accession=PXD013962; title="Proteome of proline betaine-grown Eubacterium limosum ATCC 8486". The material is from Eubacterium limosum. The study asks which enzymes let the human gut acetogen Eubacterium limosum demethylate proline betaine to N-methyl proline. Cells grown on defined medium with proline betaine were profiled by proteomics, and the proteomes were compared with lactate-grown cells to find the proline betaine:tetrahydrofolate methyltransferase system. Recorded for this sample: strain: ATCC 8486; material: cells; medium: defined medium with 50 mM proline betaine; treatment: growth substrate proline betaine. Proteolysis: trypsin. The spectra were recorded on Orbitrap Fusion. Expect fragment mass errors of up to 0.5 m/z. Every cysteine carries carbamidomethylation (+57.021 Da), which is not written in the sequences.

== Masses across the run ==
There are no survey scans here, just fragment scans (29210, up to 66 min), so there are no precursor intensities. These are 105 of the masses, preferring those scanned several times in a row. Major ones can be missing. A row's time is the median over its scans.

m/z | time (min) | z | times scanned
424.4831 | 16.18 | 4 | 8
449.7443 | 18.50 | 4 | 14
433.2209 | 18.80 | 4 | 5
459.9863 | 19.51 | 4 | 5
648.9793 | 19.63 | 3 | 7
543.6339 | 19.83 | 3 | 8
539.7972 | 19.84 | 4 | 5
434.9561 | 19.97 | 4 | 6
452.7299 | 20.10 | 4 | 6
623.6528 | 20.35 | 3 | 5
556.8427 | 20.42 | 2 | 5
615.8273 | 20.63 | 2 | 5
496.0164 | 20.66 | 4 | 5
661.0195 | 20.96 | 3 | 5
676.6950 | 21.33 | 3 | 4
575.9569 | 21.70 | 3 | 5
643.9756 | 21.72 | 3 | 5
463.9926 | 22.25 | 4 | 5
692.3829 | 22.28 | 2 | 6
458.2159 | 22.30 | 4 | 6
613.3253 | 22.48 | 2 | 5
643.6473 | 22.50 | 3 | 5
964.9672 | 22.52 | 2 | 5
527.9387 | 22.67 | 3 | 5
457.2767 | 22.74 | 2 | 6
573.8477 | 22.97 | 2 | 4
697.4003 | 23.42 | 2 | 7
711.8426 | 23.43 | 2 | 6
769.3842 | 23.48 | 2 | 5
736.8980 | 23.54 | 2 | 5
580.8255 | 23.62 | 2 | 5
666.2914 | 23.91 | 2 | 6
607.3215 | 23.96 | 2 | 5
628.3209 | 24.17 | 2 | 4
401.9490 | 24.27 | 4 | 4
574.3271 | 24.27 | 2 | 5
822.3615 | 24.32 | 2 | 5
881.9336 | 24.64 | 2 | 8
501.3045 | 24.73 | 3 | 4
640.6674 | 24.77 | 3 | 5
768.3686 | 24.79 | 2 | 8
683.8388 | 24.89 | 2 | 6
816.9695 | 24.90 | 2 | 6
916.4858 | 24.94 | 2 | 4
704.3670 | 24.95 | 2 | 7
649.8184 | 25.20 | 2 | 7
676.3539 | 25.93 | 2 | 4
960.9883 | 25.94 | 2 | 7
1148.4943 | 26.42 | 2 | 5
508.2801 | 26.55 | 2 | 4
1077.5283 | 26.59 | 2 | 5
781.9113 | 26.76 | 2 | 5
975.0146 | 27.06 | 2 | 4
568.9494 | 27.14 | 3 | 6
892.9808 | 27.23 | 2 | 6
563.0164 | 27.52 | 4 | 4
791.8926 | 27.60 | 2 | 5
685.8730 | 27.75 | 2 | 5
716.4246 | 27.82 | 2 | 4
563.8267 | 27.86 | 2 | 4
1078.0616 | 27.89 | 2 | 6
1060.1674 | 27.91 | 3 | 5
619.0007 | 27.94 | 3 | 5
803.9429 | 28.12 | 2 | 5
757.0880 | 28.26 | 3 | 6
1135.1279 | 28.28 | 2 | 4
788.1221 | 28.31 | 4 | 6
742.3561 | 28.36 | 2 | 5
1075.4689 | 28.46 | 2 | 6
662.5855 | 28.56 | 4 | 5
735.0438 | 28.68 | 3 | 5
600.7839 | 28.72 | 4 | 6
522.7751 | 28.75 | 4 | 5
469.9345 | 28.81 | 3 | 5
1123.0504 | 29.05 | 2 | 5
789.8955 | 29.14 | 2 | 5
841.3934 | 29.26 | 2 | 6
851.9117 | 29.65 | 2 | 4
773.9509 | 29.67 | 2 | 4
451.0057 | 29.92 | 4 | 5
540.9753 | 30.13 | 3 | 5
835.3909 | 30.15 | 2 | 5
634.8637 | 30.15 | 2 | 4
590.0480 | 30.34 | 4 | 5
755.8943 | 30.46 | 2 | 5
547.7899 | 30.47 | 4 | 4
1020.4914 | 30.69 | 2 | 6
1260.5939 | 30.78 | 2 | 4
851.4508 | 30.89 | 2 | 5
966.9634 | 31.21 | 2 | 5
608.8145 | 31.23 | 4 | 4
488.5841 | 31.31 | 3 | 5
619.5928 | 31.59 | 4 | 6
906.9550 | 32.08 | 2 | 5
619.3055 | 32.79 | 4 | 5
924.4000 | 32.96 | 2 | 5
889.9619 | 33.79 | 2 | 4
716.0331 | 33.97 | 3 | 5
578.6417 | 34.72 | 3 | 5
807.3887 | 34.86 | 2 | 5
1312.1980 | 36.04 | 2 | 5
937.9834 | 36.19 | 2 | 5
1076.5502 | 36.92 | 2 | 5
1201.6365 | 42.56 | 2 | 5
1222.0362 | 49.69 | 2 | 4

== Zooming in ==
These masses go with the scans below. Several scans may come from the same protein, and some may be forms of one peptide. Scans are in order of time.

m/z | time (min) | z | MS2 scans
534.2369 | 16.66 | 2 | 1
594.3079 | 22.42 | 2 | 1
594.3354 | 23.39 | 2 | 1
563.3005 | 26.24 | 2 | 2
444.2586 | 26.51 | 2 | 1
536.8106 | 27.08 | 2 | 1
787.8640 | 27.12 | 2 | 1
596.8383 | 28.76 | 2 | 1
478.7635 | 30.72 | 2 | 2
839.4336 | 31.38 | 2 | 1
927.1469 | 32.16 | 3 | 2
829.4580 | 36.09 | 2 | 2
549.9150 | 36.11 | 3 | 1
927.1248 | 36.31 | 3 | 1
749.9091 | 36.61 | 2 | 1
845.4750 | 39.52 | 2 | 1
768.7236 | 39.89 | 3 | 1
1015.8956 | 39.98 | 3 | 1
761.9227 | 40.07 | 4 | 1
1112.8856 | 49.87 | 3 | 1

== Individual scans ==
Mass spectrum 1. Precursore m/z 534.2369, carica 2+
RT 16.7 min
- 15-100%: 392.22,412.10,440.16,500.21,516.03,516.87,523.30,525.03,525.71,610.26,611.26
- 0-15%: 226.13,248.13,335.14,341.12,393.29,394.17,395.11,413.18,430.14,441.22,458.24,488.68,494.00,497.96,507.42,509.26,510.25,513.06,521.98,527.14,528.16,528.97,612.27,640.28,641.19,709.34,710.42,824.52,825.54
Best hit: ENDVSMGSTK (confidence 99%)
Annotated peaks: 226.13: b2-H2O, 248.13: y2, 335.14: y3, 341.12: b3-H2O, 392.22: y4, 393.29: y4 13C, 430.14: a4, 440.16: b4-H2O, 458.24: b4, 523.30: y5, 525.03: precursor-H2O++, 527.14: b5-H2O, 610.26: y6, 611.26: y6 13C, 709.34: y7, 710.42: y7 13C, 824.52: y8, 825.54: y8 13C

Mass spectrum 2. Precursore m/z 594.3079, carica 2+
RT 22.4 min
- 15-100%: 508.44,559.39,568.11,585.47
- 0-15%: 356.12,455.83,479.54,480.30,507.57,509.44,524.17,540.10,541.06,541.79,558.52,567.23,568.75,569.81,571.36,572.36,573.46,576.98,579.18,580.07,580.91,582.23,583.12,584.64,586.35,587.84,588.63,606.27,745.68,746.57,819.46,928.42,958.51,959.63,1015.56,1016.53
Best hit: ATPVNVDMAAAK (confidence 90%)
Annotated peaks: 508.44: y10++, 582.23: b6, 585.47: precursor-H2O++, 819.46: y8, 1015.56: y10, 1016.53: y10 13C

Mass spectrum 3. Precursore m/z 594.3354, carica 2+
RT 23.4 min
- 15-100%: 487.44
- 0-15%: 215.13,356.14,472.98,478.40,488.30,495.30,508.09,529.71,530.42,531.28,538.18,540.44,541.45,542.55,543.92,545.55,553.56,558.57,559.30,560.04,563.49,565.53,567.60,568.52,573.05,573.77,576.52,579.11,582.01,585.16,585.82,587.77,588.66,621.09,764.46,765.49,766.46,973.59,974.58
Best hit: ITPETTGIISR (confidence 95%)
Annotated peaks: 487.44: y9++, 538.18: y10++, 545.55: y5, 585.16: precursor-H2O++, 973.59: y9

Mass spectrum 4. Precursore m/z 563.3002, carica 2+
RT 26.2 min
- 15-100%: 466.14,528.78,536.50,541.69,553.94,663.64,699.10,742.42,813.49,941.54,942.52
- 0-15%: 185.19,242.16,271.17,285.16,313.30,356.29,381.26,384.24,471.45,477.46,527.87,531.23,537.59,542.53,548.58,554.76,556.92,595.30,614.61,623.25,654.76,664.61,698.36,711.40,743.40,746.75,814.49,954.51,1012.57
Best hit: IAGAAFDVYAK (confidence 99%)
Annotated peaks: 185.19: b2, 242.16: b3, 285.16: a4, 313.30: b4, 356.29: a5, 381.26: y3, 384.24: b5, 471.45: y9++, 531.23: b6, 595.30: y5, 742.42: y6, 743.40: y6 13C, 813.49: y7, 814.49: y7 13C, 941.54: y9, 942.52: y9 13C, 1012.57: y10

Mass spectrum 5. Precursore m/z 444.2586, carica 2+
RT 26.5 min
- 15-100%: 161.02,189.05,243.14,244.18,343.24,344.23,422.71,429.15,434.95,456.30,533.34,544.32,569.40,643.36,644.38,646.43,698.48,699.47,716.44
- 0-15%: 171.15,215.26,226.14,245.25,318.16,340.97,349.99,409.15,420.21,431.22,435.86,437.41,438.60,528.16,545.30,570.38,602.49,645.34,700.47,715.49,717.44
Best hit: GMEILVPK with an M+1 precursor (confidence 85%)
Annotated peaks: 161.02: a2, 171.15: b2-H2O, 189.05: b2, 226.14: y2-H2O, 244.18: y2, 318.16: b3, 343.24: y3, 349.99: y6++, 431.22: b4, 434.95: precursor-H2O++, 456.30: y4, 544.32: b5, 545.30: b5 13C, 569.40: y5, 570.38: y5 13C, 643.36: b6, 644.38: b6 13C, 698.48: y6, 699.47: y6 13C

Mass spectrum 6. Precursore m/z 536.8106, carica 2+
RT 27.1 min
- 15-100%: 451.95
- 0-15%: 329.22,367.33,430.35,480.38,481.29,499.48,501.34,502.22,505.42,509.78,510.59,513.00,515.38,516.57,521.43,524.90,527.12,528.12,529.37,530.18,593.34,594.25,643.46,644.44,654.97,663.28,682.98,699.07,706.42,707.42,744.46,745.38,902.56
Best hit: GIPVIYTPGR (confidence 99%)
Annotated peaks: 329.22: y3, 430.35: y4, 451.95: y8++, 480.38: b5, 481.29: b5 13C, 528.12: precursor-H2O++, 593.34: y5, 594.25: y5 13C, 643.46: b6, 644.44: b6 13C, 706.42: y6, 707.42: y6 13C, 744.46: b7, 745.38: b7 13C

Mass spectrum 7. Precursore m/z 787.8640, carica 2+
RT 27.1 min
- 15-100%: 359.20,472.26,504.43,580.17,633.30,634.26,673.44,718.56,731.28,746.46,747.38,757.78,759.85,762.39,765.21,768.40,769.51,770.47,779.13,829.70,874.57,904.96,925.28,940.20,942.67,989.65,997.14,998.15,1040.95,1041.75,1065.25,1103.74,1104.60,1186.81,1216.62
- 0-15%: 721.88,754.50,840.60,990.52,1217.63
Best hit: no reliable match

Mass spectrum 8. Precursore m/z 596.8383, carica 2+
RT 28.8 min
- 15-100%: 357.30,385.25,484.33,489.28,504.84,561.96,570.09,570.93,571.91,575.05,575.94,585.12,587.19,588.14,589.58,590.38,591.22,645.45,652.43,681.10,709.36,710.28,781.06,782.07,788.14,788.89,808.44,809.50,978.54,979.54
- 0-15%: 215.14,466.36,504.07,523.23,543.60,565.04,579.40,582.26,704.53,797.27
Best hit: TLGIVGYGSIGR (confidence 90%)
Annotated peaks: 215.14: b2, 357.30: a4, 385.25: b4, 466.36: b5-H2O, 484.33: b5, 489.28: y5, 523.23: b6-H2O, 588.14: precursor-H2O++, 652.43: y6, 704.53: b7, 709.36: y7, 710.28: y7 13C, 808.44: y8, 809.50: y8 13C, 978.54: y10, 979.54: y10 13C

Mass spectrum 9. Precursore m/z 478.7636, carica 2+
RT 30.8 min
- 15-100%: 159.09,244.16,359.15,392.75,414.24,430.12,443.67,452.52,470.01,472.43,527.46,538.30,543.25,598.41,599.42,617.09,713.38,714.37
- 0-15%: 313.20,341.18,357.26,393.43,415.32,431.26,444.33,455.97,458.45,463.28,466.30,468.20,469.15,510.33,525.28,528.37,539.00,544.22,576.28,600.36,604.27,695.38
Best hit: DGWAIGLPK (confidence 99%)
Annotated peaks: 159.09: imm(W), 244.16: y2, 341.18: b3-H2O, 357.26: y3, 359.15: b3, 392.75: y7++, 414.24: y4, 415.32: y4 13C, 430.12: b4, 431.26: b4 13C, 470.01: precursor-H2O++, 510.33: y5-NH3, 525.28: b5-H2O, 527.46: y5, 528.37: y5 13C, 543.25: b5, 544.22: b5 13C, 598.41: y6, 599.42: y6 13C, 695.38: b7-H2O, 713.38: b7, 714.37: b7 13C

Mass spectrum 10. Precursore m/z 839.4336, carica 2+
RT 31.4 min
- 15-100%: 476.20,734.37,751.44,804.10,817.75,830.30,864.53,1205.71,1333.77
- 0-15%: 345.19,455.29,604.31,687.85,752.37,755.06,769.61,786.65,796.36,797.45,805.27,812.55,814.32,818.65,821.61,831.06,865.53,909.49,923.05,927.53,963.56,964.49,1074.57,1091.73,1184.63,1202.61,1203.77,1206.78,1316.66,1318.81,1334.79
Best hit: GSGSAINQVLFQMPTK (confidence 99%)
Annotated peaks: 345.19: y3, 455.29: b6-H2O, 476.20: y4, 604.31: y5, 734.37: y6-NH3, 751.44: y6, 752.37: y6 13C, 796.36: b9-H2O, 797.45: b9-NH3, 814.32: b9, 830.30: precursor-H2O++, 864.53: y7, 865.53: y7 13C, 909.49: b10-H2O, 927.53: b10, 963.56: y8, 964.49: y8 13C, 1091.73: y9, 1184.63: b12-H2O, 1202.61: b12, 1203.77: b12 13C, 1205.71: y10, 1206.78: y10 13C, 1316.66: b13-NH3, 1318.81: y11, 1333.77: b13, 1334.79: b13 13C

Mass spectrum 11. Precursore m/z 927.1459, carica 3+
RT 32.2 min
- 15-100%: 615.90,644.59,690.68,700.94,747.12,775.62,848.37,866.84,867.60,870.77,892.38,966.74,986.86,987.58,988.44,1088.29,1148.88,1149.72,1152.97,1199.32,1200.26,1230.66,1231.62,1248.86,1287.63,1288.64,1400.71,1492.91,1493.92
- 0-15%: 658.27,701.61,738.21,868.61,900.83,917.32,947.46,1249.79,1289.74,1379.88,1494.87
Best hit: GILVTPTYHGNLLIGPDAVNEESVDR (confidence 90%)
Annotated peaks: 615.90: y11++, 644.59: y12++, 690.68: b13++, 700.94: y13++, 738.21: b14-H2O++, 747.12: b14++, 775.62: b15++, 848.37: y7, 870.77: y24+++ or y16++, 917.32: b18++, 947.46: y8, 966.74: b19++, 1088.29: b21++, 1148.88: y21++, 1152.97: b22++, 1199.32: y22++, 1230.66: y11, 1231.62: y11 13C, 1248.86: y23++, 1287.63: y12, 1288.64: y12 13C, 1379.88: b13, 1400.71: y13, 1492.91: b14, 1493.92: b14 13C

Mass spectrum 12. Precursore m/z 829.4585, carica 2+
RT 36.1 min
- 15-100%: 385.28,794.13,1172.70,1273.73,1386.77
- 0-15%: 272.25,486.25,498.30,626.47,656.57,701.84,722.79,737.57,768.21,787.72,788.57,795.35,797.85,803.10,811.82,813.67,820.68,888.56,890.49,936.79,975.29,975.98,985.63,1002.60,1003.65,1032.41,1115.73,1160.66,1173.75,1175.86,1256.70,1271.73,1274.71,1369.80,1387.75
Best hit: IAAMVGLNDFQILPR (confidence 99%)
Annotated peaks: 272.25: y2, 385.28: y3, 486.25: b5, 498.30: y4, 626.47: y5, 656.57: b7, 737.57: y13++, 820.68: precursor-H2O++, 888.56: y7, 985.63: y8-NH3, 1002.60: y8, 1003.65: y8 13C, 1115.73: y9, 1160.66: b11, 1172.70: y10, 1173.75: y10 13C, 1256.70: b12-NH3, 1271.73: y11, 1273.73: b12, 1274.71: b12 13C, 1369.80: b13-NH3, 1386.77: b13, 1387.75: b13 13C

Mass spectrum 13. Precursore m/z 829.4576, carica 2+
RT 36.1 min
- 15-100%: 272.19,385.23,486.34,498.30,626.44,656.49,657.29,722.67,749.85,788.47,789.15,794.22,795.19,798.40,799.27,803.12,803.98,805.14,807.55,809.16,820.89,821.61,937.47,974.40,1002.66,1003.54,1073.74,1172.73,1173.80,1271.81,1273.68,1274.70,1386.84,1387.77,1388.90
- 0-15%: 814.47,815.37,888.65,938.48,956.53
The same precursor as scan 12 and at about the same time. Shared peaks include scan 12's y2, y3, y4, y5, y7, y8, y10 and y11.
Best hit: IAAMVGLNDFQILPR (confidence 99%)
Annotated peaks: 272.19: y2, 385.23: y3, 486.34: b5, 498.30: y4, 626.44: y5, 656.49: b7, 888.65: y7, 1002.66: y8, 1003.54: y8 13C, 1172.73: y10, 1173.80: y10 13C, 1271.81: y11, 1273.68: b12, 1274.70: b12 13C, 1386.84: b13, 1387.77: b13 13C

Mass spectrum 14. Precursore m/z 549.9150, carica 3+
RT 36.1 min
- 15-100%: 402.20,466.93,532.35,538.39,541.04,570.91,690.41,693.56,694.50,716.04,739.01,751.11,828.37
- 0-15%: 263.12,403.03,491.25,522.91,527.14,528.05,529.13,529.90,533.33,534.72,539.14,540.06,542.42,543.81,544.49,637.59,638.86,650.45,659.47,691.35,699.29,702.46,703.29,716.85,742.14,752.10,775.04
Best hit: NEIVAYIEAHMNDE (confidence 99%)
Annotated peaks: 263.12: y2, 402.20: b7++, 466.93: b8++, 527.14: b5, 570.91: b10++, 690.41: b6, 691.35: b6 13C, 693.56: b12++, 699.29: y6-NH3, 703.29: y12++, 716.04: y6, 716.85: y6 13C, 751.11: b13++

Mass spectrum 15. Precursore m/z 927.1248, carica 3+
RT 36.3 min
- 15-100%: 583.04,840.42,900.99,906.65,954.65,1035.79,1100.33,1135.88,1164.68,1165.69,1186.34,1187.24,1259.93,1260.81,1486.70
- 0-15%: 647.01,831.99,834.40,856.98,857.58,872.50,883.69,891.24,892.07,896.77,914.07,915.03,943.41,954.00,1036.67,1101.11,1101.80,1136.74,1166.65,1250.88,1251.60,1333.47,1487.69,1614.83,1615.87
Best hit: IFFTAEYDEEQLKPLYEMGEVVK with an M+1 precursor (confidence 99%)
Annotated peaks: 583.04: y10++, 647.01: y11++, 831.99: y14++, 834.40: y21-H2O+++, 840.42: y21+++, 872.50: b7, 896.77: y15++, 954.00: y16++, 954.65: y8, 1035.79: y17++, 1100.33: y18++, 1135.88: y19++, 1164.68: y10, 1165.69: y10 13C, 1186.34: y20++, 1250.88: y21-H2O++, 1259.93: y21++, 1333.47: y22++, 1486.70: b12, 1487.69: b12 13C, 1614.83: b13, 1615.87: b13 13C

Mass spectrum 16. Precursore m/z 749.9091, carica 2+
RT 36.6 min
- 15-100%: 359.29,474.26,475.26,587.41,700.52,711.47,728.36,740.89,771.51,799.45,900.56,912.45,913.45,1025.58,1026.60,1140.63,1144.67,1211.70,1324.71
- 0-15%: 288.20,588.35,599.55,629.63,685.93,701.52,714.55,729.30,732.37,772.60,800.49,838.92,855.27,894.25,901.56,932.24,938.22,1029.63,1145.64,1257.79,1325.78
Best hit: GAILDEEALIDALR (confidence 99%)
Annotated peaks: 288.20: y2, 359.29: y3, 474.26: y4, 475.26: y4 13C, 587.41: y5, 588.35: y5 13C, 629.63: y11++, 685.93: y12++, 700.52: y6, 701.52: y6 13C, 728.36: b7, 729.30: b7 13C, 740.89: precursor-H2O++, 771.51: y7, 772.60: y7 13C, 799.45: b8, 800.49: b8 13C, 900.56: y8, 901.56: y8 13C, 912.45: b9, 913.45: b9 13C, 1025.58: b10, 1026.60: b10 13C, 1029.63: y9, 1140.63: b11, 1144.67: y10, 1145.64: y10 13C, 1211.70: b12, 1257.79: y11, 1324.71: b13, 1325.78: b13 13C

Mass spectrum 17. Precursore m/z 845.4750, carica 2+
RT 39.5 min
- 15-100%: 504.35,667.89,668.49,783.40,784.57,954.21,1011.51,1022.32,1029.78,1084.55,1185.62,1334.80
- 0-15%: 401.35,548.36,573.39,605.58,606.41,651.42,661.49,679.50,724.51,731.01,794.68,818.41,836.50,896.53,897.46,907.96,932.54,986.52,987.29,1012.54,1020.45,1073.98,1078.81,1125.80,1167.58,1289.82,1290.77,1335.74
Best hit: EILPLLDLPLGDPER (confidence 99%)
Annotated peaks: 401.35: y3, 548.36: b5-H2O, 573.39: y5, 651.42: a6, 661.49: b6-H2O, 667.89: y12++, 679.50: b6, 724.51: y13++, 783.40: y7, 784.57: y7 13C, 836.50: precursor-H2O++, 896.53: y8, 1011.51: y9, 1012.54: y9 13C, 1289.82: b12, 1290.77: b12 13C, 1334.80: y12, 1335.74: y12 13C

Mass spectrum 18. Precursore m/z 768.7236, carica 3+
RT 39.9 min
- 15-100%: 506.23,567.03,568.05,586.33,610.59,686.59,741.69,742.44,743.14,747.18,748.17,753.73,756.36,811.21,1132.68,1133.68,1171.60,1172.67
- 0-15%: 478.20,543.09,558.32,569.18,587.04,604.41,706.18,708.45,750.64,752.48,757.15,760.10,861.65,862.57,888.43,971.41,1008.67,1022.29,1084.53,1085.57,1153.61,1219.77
Best hit: no reliable match

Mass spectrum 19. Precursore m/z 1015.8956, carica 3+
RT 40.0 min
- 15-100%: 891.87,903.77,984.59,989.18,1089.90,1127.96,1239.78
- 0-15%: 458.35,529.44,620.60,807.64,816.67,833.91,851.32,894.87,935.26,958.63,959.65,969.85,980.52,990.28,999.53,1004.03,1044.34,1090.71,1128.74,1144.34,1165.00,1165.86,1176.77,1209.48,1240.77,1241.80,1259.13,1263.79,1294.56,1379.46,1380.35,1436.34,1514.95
Best hit: VPHFINVAGIQSPGITSSPAIAQMVAGILR with an M+1 precursor (confidence 85%)
Annotated peaks: 458.35: y4, 529.44: y5, 620.60: y12++, 816.67: b16++, 891.87: y18++, 903.77: b18++, 935.26: y19++, 958.63: y9, 1044.34: b21++, 1176.77: b11, 1209.48: b24++, 1239.78: y12, 1240.77: y12 13C, 1259.13: b25++, 1263.79: b12, 1294.56: b26++, 1379.46: b28++, 1514.95: y15

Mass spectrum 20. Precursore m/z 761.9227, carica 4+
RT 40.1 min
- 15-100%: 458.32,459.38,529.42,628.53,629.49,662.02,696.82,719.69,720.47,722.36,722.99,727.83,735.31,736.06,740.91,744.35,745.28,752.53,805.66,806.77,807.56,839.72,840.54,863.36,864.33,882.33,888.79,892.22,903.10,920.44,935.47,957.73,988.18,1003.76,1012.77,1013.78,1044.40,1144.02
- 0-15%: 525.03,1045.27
Best hit: VPHFINVAGIQSPGITSSPAIAQMVAGILR (confidence 90%)
Annotated peaks: 458.32: y4, 459.38: y4 13C, 525.03: b10++, 529.42: y5, 628.53: y6, 805.66: y16-H2O++, 935.47: b9 or y19++, 1044.40: b21++, 1144.02: b23++

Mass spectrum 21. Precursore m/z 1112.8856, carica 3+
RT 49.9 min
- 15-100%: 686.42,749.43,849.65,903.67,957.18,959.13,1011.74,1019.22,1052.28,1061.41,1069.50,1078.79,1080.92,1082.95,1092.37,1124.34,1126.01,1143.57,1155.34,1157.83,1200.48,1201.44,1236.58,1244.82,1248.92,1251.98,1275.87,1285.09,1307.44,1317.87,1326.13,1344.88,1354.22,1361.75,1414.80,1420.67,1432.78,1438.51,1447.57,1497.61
Best hit: GAGVCSPYEMAIALAENAVANGVELYLETPVK (confidence 90%)
Annotated peaks: 686.42: y6, 849.65: y7, 903.67: b18++, 959.13: y18++, 1052.28: b10, 1143.57: y22++, 1236.58: b12, 1244.82: b25++, 1307.44: b13, 1326.13: b26++, 1361.75: y12, 1414.80: y13-H2O, 1420.67: b14, 1432.78: y13, 1447.57: b28++, 1497.61: b29++

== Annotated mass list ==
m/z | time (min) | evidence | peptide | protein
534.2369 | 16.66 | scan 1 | ENDVSMGSTK | FAD/NAD(P)-binding oxidoreductase (A0AAC9QRF2)
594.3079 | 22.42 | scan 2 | ATPVNVDMAAAK | 2-hydroxyacid dehydrogenase (A0ABT5US62)
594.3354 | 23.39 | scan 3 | ITPETTGIISR | 2-hydroxyacid dehydrogenase (A0ABT5US62)
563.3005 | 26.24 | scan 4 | IAGAAFDVYAK | 2-hydroxyacid dehydrogenase (A0ABT5US62)
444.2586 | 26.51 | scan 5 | GMEILVPK with an M+1 precursor | Uncharacterized protein (A0AAC9W5D8)
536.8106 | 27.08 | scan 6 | GIPVIYTPGR | 2-hydroxyacid dehydrogenase (A0ABT5US62)
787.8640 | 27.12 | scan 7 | no label | -
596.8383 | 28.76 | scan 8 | TLGIVGYGSIGR | 2-hydroxyacid dehydrogenase (A0ABT5US62)
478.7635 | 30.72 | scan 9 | DGWAIGLPK | 2-hydroxyacid dehydrogenase (A0ABT5US62)
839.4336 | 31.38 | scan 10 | GSGSAINQVLFQMPTK | FAD/NAD(P)-binding oxidoreductase (A0AAC9QRF2)
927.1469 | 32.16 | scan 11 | GILVTPTYHGNLLIGPDAVNEESVDR | FAD/NAD(P)-binding oxidoreductase (A0AAC9QRF2)
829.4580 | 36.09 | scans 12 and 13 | IAAMVGLNDFQILPR | FAD/NAD(P)-binding oxidoreductase (A0AAC9QRF2)
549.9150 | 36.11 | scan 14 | NEIVAYIEAHMNDE | FAD/NAD(P)-binding oxidoreductase (A0AAC9QRF2)
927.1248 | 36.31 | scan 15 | IFFTAEYDEEQLKPLYEMGEVVK with an M+1 precursor | 2-hydroxyacid dehydrogenase (A0ABT5US62)
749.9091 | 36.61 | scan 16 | GAILDEEALIDALR | 2-hydroxyacid dehydrogenase (A0ABT5US62)
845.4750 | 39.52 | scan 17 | EILPLLDLPLGDPER | FAD/NAD(P)-binding oxidoreductase (A0AAC9QRF2)
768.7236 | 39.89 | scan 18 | no label | -
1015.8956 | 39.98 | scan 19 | VPHFINVAGIQSPGITSSPAIAQMVAGILR with an M+1 precursor | FAD/NAD(P)-binding oxidoreductase (A0AAC9QRF2)
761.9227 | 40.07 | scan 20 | VPHFINVAGIQSPGITSSPAIAQMVAGILR | FAD/NAD(P)-binding oxidoreductase (A0AAC9QRF2)
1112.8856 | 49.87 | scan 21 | GAGVCSPYEMAIALAENAVANGVELYLETPVK | FAD/NAD(P)-binding oxidoreductase (A0AAC9QRF2)

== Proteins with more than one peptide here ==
- Scans 1, 10, 11, 12, 13, 14, 17, 19, 20 and 21: 8 peptides of FAD/NAD(P)-binding oxidoreductase (B2M23_01860, A0AAC9QRF2). These scans cover residues 33-42, 142-173, 208-222, 232-247, 251-276, 325-354, 384-398 and 476-489 of its 489 residues.
- Scans 2, 3, 4, 6, 8, 9, 15 and 16: 8 peptides of 2-hydroxyacid dehydrogenase (PTZ04_10520, A0ABT5US62). These scans cover residues 3-34, 76-87, 90-99, 171-182, 234-244, 262-275 and 279-289 of its 344 residues.